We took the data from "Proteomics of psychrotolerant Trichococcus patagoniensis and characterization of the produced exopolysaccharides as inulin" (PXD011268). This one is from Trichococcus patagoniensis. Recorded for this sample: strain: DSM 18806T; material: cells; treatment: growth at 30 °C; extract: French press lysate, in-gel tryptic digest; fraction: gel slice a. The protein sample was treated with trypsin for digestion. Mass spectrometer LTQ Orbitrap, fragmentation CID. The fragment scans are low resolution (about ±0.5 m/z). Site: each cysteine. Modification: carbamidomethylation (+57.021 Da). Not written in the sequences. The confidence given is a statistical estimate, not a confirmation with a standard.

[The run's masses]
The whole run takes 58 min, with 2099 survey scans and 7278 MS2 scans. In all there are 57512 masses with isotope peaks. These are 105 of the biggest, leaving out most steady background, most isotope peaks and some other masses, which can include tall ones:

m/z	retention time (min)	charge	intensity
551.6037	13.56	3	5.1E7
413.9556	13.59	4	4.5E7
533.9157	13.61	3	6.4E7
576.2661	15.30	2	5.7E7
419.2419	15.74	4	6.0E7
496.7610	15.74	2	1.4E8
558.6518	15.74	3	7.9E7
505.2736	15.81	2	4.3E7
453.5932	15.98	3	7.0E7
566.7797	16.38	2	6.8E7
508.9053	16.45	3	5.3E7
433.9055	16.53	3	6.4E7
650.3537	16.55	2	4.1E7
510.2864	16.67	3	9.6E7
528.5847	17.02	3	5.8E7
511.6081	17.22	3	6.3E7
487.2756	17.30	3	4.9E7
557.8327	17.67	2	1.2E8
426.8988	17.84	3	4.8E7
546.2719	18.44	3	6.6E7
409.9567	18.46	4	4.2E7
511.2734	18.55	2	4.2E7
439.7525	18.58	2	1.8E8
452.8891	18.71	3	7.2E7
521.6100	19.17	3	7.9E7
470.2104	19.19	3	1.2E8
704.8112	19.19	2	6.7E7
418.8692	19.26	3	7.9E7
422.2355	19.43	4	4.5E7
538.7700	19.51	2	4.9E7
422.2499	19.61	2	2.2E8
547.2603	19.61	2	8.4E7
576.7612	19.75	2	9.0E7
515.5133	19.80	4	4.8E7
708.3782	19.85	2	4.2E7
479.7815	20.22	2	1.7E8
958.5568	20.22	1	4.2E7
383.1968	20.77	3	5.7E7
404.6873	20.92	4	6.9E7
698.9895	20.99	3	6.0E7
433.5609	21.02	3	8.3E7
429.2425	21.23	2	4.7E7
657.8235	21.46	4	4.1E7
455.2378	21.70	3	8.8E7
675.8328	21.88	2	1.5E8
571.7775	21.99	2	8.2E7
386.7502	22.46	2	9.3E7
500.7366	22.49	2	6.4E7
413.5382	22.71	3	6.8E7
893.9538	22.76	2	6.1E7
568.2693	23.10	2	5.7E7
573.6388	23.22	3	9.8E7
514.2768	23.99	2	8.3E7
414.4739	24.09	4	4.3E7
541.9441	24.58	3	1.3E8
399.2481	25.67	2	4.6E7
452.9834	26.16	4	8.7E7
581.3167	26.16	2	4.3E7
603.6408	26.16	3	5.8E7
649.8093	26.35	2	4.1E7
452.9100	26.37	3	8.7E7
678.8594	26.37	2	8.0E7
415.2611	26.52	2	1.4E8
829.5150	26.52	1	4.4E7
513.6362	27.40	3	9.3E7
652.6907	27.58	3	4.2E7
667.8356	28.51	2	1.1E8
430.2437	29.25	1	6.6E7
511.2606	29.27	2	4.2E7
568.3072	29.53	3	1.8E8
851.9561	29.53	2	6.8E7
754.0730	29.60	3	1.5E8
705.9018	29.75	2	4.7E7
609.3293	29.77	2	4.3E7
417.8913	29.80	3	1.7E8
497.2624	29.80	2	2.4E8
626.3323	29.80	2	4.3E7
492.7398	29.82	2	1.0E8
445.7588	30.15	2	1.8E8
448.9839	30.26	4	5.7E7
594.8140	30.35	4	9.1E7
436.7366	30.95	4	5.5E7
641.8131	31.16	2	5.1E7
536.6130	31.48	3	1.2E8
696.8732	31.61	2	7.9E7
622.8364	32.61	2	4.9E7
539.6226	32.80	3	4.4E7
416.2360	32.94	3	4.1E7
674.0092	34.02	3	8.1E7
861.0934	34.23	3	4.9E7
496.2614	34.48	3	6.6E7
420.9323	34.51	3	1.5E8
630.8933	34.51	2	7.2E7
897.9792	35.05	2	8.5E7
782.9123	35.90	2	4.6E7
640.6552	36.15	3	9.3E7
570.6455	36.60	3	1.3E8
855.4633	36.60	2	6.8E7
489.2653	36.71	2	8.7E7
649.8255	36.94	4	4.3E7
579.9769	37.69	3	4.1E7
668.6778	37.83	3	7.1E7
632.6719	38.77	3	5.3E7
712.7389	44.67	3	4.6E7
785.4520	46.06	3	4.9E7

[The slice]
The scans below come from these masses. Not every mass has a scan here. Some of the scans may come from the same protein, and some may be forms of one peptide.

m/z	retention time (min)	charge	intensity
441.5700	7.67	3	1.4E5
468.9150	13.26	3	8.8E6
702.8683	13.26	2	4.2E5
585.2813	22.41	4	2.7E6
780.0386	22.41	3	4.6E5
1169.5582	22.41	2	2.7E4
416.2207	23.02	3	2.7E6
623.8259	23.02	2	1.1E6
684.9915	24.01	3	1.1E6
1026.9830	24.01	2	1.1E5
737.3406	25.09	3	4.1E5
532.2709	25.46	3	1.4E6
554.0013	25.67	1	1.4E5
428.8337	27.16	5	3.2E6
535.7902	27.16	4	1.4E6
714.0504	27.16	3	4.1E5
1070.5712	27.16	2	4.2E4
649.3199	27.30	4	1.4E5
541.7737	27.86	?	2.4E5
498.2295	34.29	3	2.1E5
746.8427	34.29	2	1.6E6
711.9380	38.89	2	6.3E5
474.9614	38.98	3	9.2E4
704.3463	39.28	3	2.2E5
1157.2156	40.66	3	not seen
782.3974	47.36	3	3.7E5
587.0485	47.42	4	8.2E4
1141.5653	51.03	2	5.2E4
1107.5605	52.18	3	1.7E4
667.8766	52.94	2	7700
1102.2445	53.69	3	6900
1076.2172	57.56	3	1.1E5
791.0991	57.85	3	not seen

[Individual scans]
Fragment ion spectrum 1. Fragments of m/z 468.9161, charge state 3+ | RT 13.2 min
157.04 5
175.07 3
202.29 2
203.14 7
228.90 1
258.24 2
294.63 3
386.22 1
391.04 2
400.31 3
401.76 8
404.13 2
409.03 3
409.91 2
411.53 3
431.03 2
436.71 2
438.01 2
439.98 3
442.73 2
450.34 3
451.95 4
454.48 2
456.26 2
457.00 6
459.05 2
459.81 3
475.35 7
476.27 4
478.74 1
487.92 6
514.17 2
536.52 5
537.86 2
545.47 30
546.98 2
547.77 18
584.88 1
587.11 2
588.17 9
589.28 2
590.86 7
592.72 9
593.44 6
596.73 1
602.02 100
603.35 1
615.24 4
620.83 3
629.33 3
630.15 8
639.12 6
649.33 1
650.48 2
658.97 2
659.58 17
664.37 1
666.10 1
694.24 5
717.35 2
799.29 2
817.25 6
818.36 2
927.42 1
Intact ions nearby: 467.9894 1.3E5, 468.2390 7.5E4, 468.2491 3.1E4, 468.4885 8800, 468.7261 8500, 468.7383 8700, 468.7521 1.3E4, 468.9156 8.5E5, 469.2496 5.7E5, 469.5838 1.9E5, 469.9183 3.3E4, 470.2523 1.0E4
Call: SDLDRTELAKEK
Match confidence: confident
Source protein: Leucine--tRNA ligase (leuS, A0A2T5IKM5)
Labelled peaks: a2 at 175.07 | b2 at 203.14 | y10+++ at 401.76 | y3 at 404.13 | b4 at 431.03 | y4 at 475.35 | y8++ at 487.92 | y9++ at 545.47 | y5 at 588.17 | y5 M+1 at 589.28 | y10-H2O++ at 592.72 | y10++ at 602.02 | y11++ at 659.58 | b7 at 817.25

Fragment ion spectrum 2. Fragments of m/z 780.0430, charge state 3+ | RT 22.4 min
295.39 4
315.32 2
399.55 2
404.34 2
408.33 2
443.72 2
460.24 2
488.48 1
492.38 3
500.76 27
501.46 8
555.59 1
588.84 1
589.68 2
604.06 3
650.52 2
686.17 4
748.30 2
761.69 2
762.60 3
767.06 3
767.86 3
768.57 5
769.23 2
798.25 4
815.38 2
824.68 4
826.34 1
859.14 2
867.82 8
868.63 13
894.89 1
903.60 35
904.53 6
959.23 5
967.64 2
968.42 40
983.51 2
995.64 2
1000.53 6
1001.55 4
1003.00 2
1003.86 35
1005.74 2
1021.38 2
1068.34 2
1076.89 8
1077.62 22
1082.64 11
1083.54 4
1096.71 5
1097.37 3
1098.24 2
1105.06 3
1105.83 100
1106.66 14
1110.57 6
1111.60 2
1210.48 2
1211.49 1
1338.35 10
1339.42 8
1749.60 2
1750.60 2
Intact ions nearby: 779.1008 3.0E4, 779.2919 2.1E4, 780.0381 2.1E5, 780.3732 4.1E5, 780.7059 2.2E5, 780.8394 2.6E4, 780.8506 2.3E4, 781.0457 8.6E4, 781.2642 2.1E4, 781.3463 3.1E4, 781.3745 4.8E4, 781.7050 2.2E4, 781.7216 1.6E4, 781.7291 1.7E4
Call: KGFAEASNYAAIDNAPEERER
Match confidence: confident
Source protein: Elongation factor Tu (tuf, A0A2T5IP87)
Labelled peaks: y4++ at 295.39 | b4 at 404.34 | y6++ at 408.33 | y3 at 460.24 | y8++ at 500.76 | y11++ at 650.52 | y12++ at 686.17 | b15++ at 762.60 | y6 at 815.38 | y14++ at 824.68 | y15++ at 867.82 | y16++ at 903.60 | b9 or y17++ at 968.42 | y8 at 1000.53 | y8 M+1 at 1001.55 | y18++ at 1003.86 | b10-H2O at 1021.38 | y19++ at 1076.89 | b20++ at 1082.64 | y20-H2O++ at 1096.71 | y20++ at 1105.83 | b11 at 1110.57 | b11 M+1 at 1111.60 | b13 at 1338.35 | b13 M+1 at 1339.42

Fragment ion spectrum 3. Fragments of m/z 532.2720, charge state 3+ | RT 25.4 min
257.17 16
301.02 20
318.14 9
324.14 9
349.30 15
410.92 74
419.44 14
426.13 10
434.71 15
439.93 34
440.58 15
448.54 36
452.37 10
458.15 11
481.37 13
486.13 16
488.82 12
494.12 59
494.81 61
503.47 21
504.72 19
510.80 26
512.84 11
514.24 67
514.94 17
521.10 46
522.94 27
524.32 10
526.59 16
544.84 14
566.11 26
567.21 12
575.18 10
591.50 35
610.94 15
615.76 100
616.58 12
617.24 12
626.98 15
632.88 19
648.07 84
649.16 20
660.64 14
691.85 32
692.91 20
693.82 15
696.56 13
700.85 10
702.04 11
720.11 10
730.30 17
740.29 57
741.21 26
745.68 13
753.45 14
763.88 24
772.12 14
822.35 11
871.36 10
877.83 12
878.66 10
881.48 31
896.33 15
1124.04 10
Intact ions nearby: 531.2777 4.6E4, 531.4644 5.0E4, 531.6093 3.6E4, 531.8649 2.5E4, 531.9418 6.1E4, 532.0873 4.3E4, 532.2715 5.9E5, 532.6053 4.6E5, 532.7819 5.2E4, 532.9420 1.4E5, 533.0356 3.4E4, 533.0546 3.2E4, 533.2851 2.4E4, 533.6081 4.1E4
Call: NWIGRSEGSNVTFK
Match confidence: possible
Source protein: Leucine--tRNA ligase (leuS, A0A2T5IKM5), if the peptide is right
Labelled peaks: b2 at 301.02 | y4 or b9++ at 494.12 | y11++ at 591.50 | y12++ at 648.07 | y8 at 881.48

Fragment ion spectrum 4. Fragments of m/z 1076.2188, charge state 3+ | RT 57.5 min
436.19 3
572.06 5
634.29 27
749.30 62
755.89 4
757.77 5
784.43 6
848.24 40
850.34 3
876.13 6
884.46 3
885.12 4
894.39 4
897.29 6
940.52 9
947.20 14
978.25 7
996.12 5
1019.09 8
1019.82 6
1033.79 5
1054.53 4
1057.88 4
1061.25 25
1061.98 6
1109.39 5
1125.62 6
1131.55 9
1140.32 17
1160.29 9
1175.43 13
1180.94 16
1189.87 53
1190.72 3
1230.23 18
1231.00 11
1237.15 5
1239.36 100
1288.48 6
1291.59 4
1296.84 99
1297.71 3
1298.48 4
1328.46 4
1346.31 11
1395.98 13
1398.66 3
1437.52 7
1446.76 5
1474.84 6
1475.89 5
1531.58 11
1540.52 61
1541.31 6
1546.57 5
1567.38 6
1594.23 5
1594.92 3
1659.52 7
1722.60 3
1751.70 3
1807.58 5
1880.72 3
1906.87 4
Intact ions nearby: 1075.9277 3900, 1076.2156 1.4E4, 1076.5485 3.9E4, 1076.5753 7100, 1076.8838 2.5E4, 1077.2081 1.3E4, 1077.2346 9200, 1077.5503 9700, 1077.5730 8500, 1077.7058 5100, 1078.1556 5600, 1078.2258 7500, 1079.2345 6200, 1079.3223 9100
Call: TDQVKPSGTGESPLAVIAEWVNVVDPTTGMK
Match confidence: confident
Source protein: Leucine--tRNA ligase (leuS, A0A2T5IKM5)
Labelled peaks: b5 at 572.06 | y6 at 634.29 | y7 at 749.30 | b16++ at 784.43 | y8 at 848.24 | b18++ at 876.13 | b19++ at 940.52 | y9 at 947.20 | b20++ at 1033.79 | y10 at 1061.25 | b22-H2O++ at 1131.55 | b22++ at 1140.32 | y11 at 1160.29 | b23-H2O++ at 1180.94 | b23++ at 1189.87 | b24-H2O++ at 1230.23 | b24++ at 1239.36 | b25++ at 1296.84 | y12 at 1346.31 | b27++ at 1395.98 | b28-H2O++ at 1437.52 | b28++ at 1446.76 | b30-H2O++ at 1531.58 | b30++ at 1540.52 | y14 at 1546.57 | b16 at 1567.38 | y15 at 1659.52 | b18 at 1751.70 | b19 at 1880.72

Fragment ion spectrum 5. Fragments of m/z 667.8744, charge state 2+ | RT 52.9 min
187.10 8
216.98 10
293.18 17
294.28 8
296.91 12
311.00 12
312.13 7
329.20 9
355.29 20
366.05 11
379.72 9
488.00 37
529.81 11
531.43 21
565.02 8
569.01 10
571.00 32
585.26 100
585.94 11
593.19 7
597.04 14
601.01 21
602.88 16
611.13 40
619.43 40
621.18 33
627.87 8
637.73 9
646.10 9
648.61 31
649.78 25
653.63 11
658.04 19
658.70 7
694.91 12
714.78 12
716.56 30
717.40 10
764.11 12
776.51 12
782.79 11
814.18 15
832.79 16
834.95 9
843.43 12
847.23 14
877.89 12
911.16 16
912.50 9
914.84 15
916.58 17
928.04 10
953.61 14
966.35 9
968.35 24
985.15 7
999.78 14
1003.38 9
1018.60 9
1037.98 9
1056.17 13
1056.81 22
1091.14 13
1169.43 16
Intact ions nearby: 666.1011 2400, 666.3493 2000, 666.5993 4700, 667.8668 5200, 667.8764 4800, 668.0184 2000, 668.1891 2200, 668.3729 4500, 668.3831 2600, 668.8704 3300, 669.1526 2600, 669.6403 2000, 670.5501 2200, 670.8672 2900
Call: KFVIDLPDAGLF
Match confidence: confident
Source protein: Uncharacterized protein (TIGR02687 family) (C8U37_11467, A0A2T5IHL7)
Labelled peaks: b4 at 488.00 | b5-H2O or b11++ at 585.26 | y6 at 619.43 | precursor-H2O++ at 658.70 | b6 at 716.56 | b6 M+1 at 717.40 | y8 at 847.23 | b11 at 1169.43

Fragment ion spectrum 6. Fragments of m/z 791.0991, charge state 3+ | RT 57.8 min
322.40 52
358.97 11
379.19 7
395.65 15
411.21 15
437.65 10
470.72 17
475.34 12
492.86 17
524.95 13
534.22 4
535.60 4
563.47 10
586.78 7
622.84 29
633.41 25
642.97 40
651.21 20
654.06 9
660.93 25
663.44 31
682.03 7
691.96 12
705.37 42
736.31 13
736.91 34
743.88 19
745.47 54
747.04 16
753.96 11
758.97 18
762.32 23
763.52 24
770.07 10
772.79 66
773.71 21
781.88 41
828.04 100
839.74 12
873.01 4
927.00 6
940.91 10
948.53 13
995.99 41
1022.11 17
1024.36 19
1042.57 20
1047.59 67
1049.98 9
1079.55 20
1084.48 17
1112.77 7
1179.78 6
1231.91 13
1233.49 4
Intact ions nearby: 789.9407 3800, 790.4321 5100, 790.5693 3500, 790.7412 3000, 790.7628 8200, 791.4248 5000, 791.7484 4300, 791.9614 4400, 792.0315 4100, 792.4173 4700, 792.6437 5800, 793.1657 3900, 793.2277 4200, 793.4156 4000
Call: unidentified

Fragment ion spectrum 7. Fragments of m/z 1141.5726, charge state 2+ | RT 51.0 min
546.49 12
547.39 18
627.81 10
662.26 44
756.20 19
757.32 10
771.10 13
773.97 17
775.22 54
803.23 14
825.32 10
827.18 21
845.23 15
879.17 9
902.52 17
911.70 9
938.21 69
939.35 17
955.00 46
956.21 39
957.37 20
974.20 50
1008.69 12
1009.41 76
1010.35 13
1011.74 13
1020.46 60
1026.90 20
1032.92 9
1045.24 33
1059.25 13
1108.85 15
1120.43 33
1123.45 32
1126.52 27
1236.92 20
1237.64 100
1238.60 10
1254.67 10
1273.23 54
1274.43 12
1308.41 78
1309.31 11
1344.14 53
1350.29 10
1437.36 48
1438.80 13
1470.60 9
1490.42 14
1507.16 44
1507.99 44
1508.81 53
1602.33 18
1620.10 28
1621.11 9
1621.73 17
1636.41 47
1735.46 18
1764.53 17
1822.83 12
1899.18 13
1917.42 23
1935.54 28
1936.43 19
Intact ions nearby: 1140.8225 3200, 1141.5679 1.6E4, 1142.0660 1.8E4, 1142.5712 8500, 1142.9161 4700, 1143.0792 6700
Call: EIMSGQQAEAVEAYIDSISLK
Match confidence: confident
Source protein: Leucine--tRNA ligase (leuS, A0A2T5IKM5)
Labelled peaks: y6 at 662.26 | b7-H2O at 756.20 | b7-H2O M+1 at 757.32 | b7 at 773.97 | y7 at 775.22 | b8-H2O at 827.18 | b8 at 845.23 | y8 at 938.21 | y8 M+1 at 939.35 | y18++ at 955.00 | b9 at 974.20 | y9 at 1009.41 | y9 M+1 at 1010.35 | y19++ at 1020.46 | b10 at 1045.24 | y11 at 1237.64 | y11 M+1 at 1238.60 | b12 at 1273.23 | y12 at 1308.41 | y12 M+1 at 1309.31 | y13 at 1437.36 | b14-NH3 or y14-H2O at 1490.42 | y14 at 1508.81 | y15 at 1636.41 | b16 at 1735.46 | y16 at 1764.53 | b17 at 1822.83 | b18 at 1935.54 | b18 M+1 at 1936.43

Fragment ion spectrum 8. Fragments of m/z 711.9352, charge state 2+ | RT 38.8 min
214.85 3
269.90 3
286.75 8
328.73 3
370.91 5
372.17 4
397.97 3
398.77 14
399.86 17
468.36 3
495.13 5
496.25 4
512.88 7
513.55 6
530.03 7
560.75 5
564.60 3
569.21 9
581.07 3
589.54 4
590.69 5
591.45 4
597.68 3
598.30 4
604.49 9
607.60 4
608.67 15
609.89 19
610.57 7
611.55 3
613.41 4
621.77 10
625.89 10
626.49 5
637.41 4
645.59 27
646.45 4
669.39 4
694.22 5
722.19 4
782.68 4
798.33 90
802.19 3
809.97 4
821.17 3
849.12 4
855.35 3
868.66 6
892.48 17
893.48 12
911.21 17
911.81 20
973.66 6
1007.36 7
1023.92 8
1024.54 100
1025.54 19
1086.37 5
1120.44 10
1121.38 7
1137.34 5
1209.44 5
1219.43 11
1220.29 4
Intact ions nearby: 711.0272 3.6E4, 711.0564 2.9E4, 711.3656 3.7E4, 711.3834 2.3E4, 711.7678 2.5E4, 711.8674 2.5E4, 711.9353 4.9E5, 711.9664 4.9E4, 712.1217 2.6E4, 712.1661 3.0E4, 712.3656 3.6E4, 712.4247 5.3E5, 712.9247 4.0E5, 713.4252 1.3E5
Call: TIAIPGKLVNIVAN
Match confidence: confident
Source protein: Leucine--tRNA ligase (leuS, A0A2T5IKM5)
Labelled peaks: b2 at 214.85 | a4 at 370.91 | y4-H2O at 397.97 | b4 or y4-NH3 at 398.77 | y5 at 530.03 | y11++ at 569.21 | y12++ at 604.49 | b13++ at 645.59 | y10 at 1024.54 | y10 M+1 at 1025.54 | b11 at 1120.44 | b11 M+1 at 1121.38 | y11 at 1137.34 | b12 at 1219.43 | b12 M+1 at 1220.29

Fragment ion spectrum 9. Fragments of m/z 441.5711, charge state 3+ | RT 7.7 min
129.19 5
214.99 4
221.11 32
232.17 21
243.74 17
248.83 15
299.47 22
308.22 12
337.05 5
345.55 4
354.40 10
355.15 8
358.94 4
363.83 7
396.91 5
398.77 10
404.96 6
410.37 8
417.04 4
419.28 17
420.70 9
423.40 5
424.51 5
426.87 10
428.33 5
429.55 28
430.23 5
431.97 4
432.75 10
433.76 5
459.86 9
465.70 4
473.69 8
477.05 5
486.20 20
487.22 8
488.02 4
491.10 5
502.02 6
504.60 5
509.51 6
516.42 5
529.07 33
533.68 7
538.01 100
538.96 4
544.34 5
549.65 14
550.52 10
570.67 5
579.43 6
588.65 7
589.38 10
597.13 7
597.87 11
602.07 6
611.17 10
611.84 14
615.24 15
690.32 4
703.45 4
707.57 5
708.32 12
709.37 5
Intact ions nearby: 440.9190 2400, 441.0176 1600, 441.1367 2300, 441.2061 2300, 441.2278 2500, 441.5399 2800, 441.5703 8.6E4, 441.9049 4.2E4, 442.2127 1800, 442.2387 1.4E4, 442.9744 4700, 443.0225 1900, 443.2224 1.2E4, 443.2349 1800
Call: TFKTTEEGGKPK
Match confidence: confident
Source protein: Leucine--tRNA ligase (leuS, A0A2T5IKM5)
Labelled peaks: a2 at 221.11 | b2 or y7+++ at 248.83 | y6++ at 308.22 | b7++ at 419.28 | y9++ at 473.69 | y5 at 486.20 | y5 M+1 at 487.22 | y10++ at 538.01 | y11++ at 611.17 | y6 at 615.24 | b6 at 708.32 | b6 M+1 at 709.37

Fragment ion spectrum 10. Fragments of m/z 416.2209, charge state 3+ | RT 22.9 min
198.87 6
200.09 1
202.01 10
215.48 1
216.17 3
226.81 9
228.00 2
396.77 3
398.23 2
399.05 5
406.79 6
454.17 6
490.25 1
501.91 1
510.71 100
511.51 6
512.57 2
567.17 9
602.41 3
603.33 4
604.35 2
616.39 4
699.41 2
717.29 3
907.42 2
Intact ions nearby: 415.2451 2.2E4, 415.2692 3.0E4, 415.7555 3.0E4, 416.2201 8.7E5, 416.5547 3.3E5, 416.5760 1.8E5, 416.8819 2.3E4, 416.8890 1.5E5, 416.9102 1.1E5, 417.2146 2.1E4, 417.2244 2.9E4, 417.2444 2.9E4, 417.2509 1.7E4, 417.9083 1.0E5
Call: LLLDENDKMR
Match confidence: probable
Source protein: Leucine--tRNA ligase (leuS, A0A2T5IKM5)
Labelled peaks: y6++ at 396.77 | y7++ at 454.17 | y8++ at 510.71 | y9++ at 567.17 | y7 at 907.42

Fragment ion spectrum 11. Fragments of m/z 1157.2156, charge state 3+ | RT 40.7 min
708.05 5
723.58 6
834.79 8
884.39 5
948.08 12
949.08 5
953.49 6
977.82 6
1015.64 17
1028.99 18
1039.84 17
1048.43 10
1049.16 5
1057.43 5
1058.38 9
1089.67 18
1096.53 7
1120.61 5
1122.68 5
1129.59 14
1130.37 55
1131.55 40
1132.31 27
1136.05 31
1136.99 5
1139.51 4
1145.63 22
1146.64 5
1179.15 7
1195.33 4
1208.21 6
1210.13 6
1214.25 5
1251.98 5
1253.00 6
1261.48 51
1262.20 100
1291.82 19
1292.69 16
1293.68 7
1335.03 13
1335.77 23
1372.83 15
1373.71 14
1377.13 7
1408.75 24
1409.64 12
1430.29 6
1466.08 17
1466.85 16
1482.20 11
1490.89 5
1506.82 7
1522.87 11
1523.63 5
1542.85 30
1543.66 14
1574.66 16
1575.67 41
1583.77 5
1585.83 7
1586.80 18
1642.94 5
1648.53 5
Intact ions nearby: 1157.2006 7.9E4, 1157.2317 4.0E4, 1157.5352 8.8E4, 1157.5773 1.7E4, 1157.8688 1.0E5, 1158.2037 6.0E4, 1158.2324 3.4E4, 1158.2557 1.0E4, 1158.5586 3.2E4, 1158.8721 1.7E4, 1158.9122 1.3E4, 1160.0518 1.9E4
Call: YYVLDM(+15.99)FPYPSGQGLHVGHPEGYTATDIVAR
Match confidence: probable
Source protein: Leucine--tRNA ligase (leuS, A0A2T5IKM5)
Labelled peaks: y28+++ at 1015.64 | y20++ at 1039.84 | y10-H2O or y29+++ at 1048.43 | b19++ at 1089.67 | y24++ at 1261.48 | y25++ at 1335.03 | y26++ at 1408.75 | y27++ at 1466.08 | b27++ at 1506.82 | y28++ at 1522.87 | y15 at 1585.83 | b30++ at 1648.53

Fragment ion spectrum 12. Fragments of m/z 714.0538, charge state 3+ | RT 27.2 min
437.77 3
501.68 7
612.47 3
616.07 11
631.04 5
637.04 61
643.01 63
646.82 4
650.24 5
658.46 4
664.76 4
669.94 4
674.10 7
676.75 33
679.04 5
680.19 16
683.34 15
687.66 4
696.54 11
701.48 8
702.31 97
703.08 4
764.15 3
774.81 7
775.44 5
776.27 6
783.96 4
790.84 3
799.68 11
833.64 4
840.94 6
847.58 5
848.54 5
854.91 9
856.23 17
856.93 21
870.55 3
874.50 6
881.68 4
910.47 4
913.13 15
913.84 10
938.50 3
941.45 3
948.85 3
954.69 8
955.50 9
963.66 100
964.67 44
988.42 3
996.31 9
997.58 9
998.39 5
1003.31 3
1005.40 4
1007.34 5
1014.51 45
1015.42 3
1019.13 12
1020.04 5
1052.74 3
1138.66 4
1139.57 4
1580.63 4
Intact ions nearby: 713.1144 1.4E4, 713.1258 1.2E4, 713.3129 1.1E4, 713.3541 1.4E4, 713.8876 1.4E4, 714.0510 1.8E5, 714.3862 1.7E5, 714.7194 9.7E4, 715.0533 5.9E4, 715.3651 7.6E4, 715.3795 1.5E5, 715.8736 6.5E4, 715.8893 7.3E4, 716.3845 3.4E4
Call: ITTINTHELDKVYHQTVK
Match confidence: confident
Source protein: Leucine--tRNA ligase (leuS, A0A2T5IKM5)
Labelled peaks: y7++ at 437.77 | y5 at 612.47 | y10++ at 616.07 | y16+++ at 643.01 | y17+++ at 676.75 | y11++ at 680.19 | b12++ at 683.34 | y6 at 775.44 | y13++ at 799.68 | b14++ at 833.64 | y14++ at 856.93 | y7 at 874.50 | b8 at 910.47 | y15++ at 913.13 | y16++ at 963.66 | b17++ at 997.58 | y17++ at 1014.51 | b10 at 1138.66

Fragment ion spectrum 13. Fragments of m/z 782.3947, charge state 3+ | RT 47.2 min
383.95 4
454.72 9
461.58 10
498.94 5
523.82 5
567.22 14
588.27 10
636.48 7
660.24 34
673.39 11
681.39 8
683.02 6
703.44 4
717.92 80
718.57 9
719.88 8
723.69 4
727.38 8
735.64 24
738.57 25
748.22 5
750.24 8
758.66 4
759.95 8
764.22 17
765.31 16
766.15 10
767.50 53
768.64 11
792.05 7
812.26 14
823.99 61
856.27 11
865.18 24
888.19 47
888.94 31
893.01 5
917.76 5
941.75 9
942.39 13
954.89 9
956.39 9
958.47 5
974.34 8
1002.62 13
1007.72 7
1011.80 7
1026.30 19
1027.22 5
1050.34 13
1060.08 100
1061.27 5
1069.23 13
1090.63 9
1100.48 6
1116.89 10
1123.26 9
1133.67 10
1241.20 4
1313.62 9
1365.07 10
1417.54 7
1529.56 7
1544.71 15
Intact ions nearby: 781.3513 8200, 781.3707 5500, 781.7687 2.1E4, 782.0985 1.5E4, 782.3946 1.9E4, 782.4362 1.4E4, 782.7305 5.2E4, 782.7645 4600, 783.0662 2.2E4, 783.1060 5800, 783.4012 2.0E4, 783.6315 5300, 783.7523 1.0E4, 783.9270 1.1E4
Call: LLDDLELVDWPESIKEM(+15.99)QR
Match confidence: confident
Source protein: Leucine--tRNA ligase (leuS, A0A2T5IKM5)
Labelled peaks: y9++ at 567.22 | y10++ at 660.24 | b6-H2O at 681.39 | y11++ at 717.92 | b12++ at 719.88 | y12++ at 767.50 | b7 at 812.26 | y13++ at 823.99 | y14++ at 888.19 | y16++ at 1002.62 | b9 at 1026.30 | b9 M+1 at 1027.22 | y17++ at 1060.08 | y18++ at 1116.89 | y9 at 1133.67

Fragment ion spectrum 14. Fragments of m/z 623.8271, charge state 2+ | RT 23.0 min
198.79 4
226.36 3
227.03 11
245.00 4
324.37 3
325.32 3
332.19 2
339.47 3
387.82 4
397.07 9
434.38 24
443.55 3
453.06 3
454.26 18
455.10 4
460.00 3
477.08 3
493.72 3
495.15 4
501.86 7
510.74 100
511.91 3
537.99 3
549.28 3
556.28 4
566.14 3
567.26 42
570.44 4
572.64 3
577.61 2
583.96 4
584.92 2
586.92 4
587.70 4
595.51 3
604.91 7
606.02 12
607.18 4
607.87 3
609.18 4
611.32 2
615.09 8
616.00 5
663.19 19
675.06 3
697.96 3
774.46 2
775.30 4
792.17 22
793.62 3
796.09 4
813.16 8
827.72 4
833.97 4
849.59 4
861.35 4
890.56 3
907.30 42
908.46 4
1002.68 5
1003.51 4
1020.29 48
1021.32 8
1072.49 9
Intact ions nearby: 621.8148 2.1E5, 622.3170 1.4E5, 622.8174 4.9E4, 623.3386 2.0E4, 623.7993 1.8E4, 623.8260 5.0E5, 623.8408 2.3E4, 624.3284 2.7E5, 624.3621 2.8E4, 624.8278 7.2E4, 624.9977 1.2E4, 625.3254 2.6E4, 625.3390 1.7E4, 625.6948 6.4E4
Same neutral mass as scan 10, at another charge and at about the same time. Shared peaks include that scan's y6++, y7, y7++, y8++ and y9++.
Call: LLLDENDKMR
Match confidence: confident
Source protein: Leucine--tRNA ligase (leuS, A0A2T5IKM5)
Labelled peaks: b2 at 227.03 | y6++ at 397.07 | y3 at 434.38 | y7++ at 454.26 | y8++ at 510.74 | y4 at 549.28 | b5-H2O at 566.14 | y9++ at 567.26 | y5 at 663.19 | y6-NH3 at 775.30 | y6 at 792.17 | b7 at 813.16 | y7 at 907.30 | y7 M+1 at 908.46 | y8 at 1020.29 | y8 M+1 at 1021.32 | b9 at 1072.49

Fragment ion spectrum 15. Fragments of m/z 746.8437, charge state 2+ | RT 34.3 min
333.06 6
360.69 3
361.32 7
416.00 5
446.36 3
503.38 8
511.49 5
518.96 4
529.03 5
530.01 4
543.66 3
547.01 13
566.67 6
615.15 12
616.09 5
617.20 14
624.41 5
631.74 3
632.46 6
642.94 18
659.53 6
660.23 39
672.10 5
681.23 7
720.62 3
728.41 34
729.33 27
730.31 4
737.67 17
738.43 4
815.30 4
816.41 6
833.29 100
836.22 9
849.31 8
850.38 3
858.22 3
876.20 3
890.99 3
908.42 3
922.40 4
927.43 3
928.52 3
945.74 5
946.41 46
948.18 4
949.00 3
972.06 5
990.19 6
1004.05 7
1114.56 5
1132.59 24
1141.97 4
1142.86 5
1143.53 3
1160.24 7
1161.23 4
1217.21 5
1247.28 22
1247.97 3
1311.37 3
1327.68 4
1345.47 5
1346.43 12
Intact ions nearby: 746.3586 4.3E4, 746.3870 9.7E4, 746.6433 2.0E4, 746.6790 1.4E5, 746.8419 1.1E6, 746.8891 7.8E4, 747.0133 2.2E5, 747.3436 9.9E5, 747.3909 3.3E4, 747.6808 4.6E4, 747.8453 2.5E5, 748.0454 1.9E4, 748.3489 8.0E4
Call: MNDWLSENGLGEK
Match confidence: confident
Source protein: Leucine--tRNA ligase (leuS, A0A2T5IKM5)
Labelled peaks: b4-H2O at 529.03 | b4 at 547.01 | y11-H2O++ at 615.15 | y6 at 617.20 | b5-NH3 at 642.94 | b5 at 660.23 | y12++ at 681.23 | precursor-H2O++ at 737.67 | y8-H2O at 815.30 | y8 at 833.29 | b7-H2O at 858.22 | b7 at 876.20 | y9 at 946.41 | b8 at 990.19 | y10-H2O at 1114.56 | y10 at 1132.59 | y11 at 1247.28 | b12 at 1346.43

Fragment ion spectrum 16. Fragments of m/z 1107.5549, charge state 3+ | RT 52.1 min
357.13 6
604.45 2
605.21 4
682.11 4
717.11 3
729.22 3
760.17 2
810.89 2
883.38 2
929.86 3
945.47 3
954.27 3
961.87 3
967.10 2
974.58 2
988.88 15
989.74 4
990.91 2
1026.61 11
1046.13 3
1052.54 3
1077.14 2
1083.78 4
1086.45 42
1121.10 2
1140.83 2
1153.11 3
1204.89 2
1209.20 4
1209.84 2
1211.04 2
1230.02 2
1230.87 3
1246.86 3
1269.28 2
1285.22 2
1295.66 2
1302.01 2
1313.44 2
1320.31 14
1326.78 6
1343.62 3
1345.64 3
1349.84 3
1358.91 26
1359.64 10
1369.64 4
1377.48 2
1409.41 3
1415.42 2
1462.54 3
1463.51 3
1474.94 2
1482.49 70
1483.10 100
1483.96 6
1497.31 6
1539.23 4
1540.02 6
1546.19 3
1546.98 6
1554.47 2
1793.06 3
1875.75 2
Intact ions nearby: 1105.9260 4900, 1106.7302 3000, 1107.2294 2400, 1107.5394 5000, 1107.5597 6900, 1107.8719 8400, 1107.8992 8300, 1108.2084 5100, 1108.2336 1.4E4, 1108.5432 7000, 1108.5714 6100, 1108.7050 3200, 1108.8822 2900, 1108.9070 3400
Call: TKEM(+15.99)VPSDISNDEM(+15.99)IALALGNSVIKEGIEGK
Match confidence: probable
Source protein: Leucine--tRNA ligase (leuS, A0A2T5IKM5)
Labelled peaks: b5 at 605.21 | b19++ at 1046.13 | b10-H2O at 1086.45 | y23++ at 1209.20 | y13-NH3 at 1326.78 | y13 at 1343.62 | y26++ at 1358.91 | b13 at 1462.54 | b13 M+1 at 1463.51 | y29++ at 1546.19

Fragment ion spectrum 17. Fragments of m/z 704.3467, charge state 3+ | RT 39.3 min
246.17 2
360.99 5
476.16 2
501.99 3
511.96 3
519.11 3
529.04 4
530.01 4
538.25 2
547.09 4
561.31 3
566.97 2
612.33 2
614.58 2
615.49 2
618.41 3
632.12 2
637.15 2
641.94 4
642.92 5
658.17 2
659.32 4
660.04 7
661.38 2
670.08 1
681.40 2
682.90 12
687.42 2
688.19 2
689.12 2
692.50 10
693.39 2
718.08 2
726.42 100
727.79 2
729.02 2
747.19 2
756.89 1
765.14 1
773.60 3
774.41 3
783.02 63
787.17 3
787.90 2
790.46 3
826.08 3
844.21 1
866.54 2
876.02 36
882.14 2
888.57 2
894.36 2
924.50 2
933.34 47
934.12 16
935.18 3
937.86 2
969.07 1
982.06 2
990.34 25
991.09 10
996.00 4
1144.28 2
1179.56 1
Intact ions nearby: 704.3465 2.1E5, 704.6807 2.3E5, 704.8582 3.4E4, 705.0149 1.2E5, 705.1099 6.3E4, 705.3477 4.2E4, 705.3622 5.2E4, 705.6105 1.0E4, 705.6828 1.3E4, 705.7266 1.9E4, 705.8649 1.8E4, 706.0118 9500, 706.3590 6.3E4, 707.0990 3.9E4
Compared with scan 15, the neutral mass is about 618.35 Da heavier. Recurring here: scan 15's b4, b5 and b8.
Call: MNDWLSENGLGEKVISYR
Match confidence: confident
Source protein: Leucine--tRNA ligase (leuS, A0A2T5IKM5)
Labelled peaks: b3 at 360.99 | y8++ at 476.16 | a4 at 519.11 | b4-H2O at 529.04 | b4-NH3 at 530.01 | y4 at 538.25 | b4 at 547.09 | y10++ at 561.31 | y11++ at 618.41 | b5 at 660.04 | y12++ at 682.90 | y13++ at 726.42 | y14++ at 783.02 | b14++ at 787.17 | y15++ at 876.02 | y16++ at 933.34 | b8 at 990.34

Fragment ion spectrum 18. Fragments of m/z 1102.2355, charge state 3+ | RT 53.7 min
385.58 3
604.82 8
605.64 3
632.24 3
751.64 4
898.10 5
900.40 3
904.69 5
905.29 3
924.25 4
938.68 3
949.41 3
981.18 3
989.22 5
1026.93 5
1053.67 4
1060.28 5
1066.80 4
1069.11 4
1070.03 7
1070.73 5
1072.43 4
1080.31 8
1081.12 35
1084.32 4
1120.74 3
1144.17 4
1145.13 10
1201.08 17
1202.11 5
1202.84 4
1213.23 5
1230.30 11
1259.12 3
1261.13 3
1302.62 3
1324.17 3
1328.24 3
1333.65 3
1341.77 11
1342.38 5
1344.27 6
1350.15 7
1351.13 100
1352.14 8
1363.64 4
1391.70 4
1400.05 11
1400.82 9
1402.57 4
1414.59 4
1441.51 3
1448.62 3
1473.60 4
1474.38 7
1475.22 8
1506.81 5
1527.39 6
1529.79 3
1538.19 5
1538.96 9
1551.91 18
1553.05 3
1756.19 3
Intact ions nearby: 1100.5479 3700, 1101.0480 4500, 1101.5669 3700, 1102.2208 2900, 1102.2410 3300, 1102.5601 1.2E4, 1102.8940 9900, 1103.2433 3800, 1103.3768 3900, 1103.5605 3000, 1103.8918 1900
Compared with scan 16, this peptide measures about 15.96 Da lighter. The peaks in common include scan 16's b5. Shifted by that mass, divided by the ion's charge: that scan's y26++ to 1351.13, y29++ to 1538.19.
Call: TKEM(+15.99)VPSDISNDEMIALALGNSVIKEGIEGK
Match confidence: confident
Source protein: Leucine--tRNA ligase (leuS, A0A2T5IKM5)
Labelled peaks: b5 at 604.82 | b5 M+1 at 605.64 | b18++ at 981.18 | y22++ at 1144.17 | y23++ or b11-NH3 at 1201.08 | y12 at 1230.30 | y26-NH3++ or y26-H2O++ at 1341.77 | y26++ at 1351.13 | y27++ at 1400.05 | y14 at 1414.59 | y28++ at 1473.60 | y15 at 1527.39 | y29++ at 1538.19

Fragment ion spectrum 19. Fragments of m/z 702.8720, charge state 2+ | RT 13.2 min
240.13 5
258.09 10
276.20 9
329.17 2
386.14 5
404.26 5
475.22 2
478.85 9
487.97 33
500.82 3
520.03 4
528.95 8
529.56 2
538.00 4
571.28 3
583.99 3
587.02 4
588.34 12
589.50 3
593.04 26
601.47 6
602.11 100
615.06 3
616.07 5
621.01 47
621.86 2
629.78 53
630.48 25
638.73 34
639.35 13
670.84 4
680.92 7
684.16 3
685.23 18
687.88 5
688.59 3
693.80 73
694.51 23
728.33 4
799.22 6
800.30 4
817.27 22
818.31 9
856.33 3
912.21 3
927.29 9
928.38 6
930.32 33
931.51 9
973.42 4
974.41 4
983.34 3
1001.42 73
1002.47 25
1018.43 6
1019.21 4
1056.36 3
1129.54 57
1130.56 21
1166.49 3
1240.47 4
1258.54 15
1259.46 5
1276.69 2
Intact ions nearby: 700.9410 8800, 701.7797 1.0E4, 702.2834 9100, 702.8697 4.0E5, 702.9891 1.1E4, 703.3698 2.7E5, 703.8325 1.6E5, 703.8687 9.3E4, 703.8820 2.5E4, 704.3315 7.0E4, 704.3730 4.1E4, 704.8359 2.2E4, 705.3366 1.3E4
The same neutral mass as scan 1, in a different charge state and at about the same time. Recurring here: scan 1's b7, y3, y4, y5, y8++ and y10++.
Call: SDLDRTELAKEK
Match confidence: confident
Source protein: Leucine--tRNA ligase (leuS, A0A2T5IKM5)
Labelled peaks: y2-H2O at 258.09 | y2 at 276.20 | y3-H2O at 386.14 | y3 at 404.26 | y4 at 475.22 | y8-H2O++ at 478.85 | y8++ at 487.97 | y5-NH3 at 571.28 | y5 at 588.34 | y5 M+1 at 589.50 | y10-H2O++ at 593.04 | y10++ at 602.11 | b11++ at 629.78 | precursor-H2O++ at 693.80 | b7-H2O at 799.22 | b7 at 817.27 | b8 at 930.32 | b8 M+1 at 931.51 | a9 at 973.42 | b9-H2O at 983.34 | b9 at 1001.42 | b9 M+1 at 1002.47 | b10 at 1129.54 | b10 M+1 at 1130.56 | b11-H2O at 1240.47 | b11 at 1258.54 | b11 M+1 at 1259.46

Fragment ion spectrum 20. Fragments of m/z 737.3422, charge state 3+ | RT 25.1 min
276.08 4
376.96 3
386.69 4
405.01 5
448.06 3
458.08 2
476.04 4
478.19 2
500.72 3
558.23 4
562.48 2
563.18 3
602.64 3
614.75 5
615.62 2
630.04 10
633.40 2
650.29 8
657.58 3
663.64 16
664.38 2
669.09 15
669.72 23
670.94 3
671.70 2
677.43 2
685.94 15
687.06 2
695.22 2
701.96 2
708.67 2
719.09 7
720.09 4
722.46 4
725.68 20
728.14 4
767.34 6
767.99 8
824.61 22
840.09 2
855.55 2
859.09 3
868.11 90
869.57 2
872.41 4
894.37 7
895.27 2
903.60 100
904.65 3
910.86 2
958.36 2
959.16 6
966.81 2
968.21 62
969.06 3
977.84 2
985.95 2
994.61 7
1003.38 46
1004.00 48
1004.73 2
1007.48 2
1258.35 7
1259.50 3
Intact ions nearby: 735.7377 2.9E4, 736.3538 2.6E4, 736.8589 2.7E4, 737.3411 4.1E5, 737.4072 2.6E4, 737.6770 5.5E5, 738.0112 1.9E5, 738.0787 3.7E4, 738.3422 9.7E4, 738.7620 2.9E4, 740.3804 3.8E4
Against scan 2, the neutral mass is about 128.10 Da lighter. Shared peaks include scan 2's y8++, y11++, y12++, y14++, y15++, y16++ and y18++. Moved by the same mass: that scan's b4 to 276.08 (b3 here).
Call: GFAEASNYAAIDNAPEERER
Match confidence: confident
Source protein: Elongation factor Tu (tuf, A0A2T5IP87)
Labelled peaks: b3 at 276.08 | b5 at 476.04 | y8++ at 500.72 | y9++ at 558.23 | b6 at 563.18 | y10++ at 614.75 | y11++ at 650.29 | y18-H2O+++ or y18-NH3+++ at 663.64 | y18+++ at 669.72 | y12++ at 685.94 | y13++ at 767.34 | y14++ at 824.61 | y15++ at 868.11 | y16++ at 903.60 | y17++ at 968.21 | y18++ at 1003.38

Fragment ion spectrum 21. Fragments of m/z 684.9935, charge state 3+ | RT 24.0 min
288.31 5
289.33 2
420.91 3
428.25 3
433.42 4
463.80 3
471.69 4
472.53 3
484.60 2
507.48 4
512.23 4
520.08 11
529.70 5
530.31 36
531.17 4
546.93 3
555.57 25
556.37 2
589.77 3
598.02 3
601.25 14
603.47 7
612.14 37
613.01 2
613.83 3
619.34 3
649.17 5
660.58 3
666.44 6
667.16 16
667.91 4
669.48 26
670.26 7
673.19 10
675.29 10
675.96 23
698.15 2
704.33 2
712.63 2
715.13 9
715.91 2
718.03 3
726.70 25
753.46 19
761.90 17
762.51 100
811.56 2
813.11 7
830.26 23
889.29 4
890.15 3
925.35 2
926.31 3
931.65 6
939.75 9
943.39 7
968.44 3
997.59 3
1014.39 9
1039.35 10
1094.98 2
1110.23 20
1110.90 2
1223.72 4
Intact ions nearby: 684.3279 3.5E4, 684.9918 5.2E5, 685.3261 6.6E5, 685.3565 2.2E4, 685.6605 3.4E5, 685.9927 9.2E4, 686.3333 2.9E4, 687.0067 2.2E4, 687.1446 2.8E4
Relative to scan 2, this peptide measures about 285.15 Da lighter. Recurring here: that scan's b15++. Moved by the same mass, divided by the ion's charge: scan 2's b20++ to 939.75 (b18++ here), y6 to 530.31 (y4 here), y8 to 715.13 (y6 here).
Call: KGFAEASNYAAIDNAPEER
Match confidence: confident
Source protein: Elongation factor Tu (tuf, A0A2T5IP87)
Labelled peaks: b9++ at 484.60 | b10++ at 520.08 | y4 at 530.31 | y4 M+1 at 531.17 | b11++ at 555.57 | y5 at 601.25 | b12++ at 612.14 | b13++ at 669.48 | y6 at 715.13 | b14++ at 726.70 | b15-H2O++ at 753.46 | b15++ at 762.51 | y7 at 830.26 | b18++ at 939.75 | y8 at 943.39 | b9 at 968.44 | y9 at 1014.39 | b10 at 1039.35

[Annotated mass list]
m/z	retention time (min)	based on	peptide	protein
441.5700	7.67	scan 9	TFKTTEEGGKPK	leuS
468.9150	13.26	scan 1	SDLDRTELAKEK	leuS
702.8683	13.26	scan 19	SDLDRTELAKEK	leuS
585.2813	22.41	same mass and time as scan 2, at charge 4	KGFAEASNYAAIDNAPEERER	tuf
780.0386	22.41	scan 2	KGFAEASNYAAIDNAPEERER	tuf
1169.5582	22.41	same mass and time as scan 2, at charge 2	KGFAEASNYAAIDNAPEERER	tuf
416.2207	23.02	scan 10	LLLDENDKMR	leuS
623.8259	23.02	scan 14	LLLDENDKMR	leuS
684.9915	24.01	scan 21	KGFAEASNYAAIDNAPEER	tuf
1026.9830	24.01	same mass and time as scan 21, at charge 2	KGFAEASNYAAIDNAPEER	tuf
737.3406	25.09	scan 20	GFAEASNYAAIDNAPEERER	tuf
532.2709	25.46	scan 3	NWIGRSEGSNVTFK (only a guess)	leuS, if the peptide is right
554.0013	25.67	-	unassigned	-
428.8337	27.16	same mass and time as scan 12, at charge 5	ITTINTHELDKVYHQTVK	leuS
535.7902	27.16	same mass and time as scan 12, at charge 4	ITTINTHELDKVYHQTVK	leuS
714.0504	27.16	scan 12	ITTINTHELDKVYHQTVK	leuS
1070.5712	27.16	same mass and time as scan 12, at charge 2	ITTINTHELDKVYHQTVK	leuS
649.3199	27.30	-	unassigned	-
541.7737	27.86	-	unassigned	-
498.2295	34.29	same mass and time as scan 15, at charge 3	MNDWLSENGLGEK	leuS
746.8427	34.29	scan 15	MNDWLSENGLGEK	leuS
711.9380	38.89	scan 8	TIAIPGKLVNIVAN	leuS
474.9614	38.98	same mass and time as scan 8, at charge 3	TIAIPGKLVNIVAN	leuS
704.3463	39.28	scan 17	MNDWLSENGLGEKVISYR	leuS
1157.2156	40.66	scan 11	YYVLDM(+15.99)FPYPSGQGLHVGHPEGYTATDIVAR	leuS
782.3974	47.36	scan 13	LLDDLELVDWPESIKEM(+15.99)QR	leuS
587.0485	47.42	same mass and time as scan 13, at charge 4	LLDDLELVDWPESIKEM(+15.99)QR	leuS
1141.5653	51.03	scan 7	EIMSGQQAEAVEAYIDSISLK	leuS
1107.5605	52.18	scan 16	TKEM(+15.99)VPSDISNDEM(+15.99)IALALGNSVIKEGIEGK	leuS
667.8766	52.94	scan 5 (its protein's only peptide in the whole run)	KFVIDLPDAGLF	Uncharacterized protein (TIGR02687 family) (A0A2T5IHL7) (rests on one peptide)
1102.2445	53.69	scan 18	TKEM(+15.99)VPSDISNDEMIALALGNSVIKEGIEGK	leuS
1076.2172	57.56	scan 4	TDQVKPSGTGESPLAVIAEWVNVVDPTTGMK	leuS
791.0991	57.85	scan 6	unassigned	-

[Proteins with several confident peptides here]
- Scans 1, 4, 7, 8, 9, 10, 11, 12, 13, 14, 15, 16, 17, 18 and 19: 12 peptides of Leucine--tRNA ligase (leuS, A0A2T5IKM5). These scans cover residues 21-63, 201-219, 268-300, 394-411, 452-482, 633-642, 645-662, 756-786 and 791-804 of its 804 residues. Scan 3 may belong here too.
- Scans 2, 20 and 21: 3 peptides of Elongation factor Tu (tuf, A0A2T5IP87). These scans cover residues 39-59 of its 395 residues.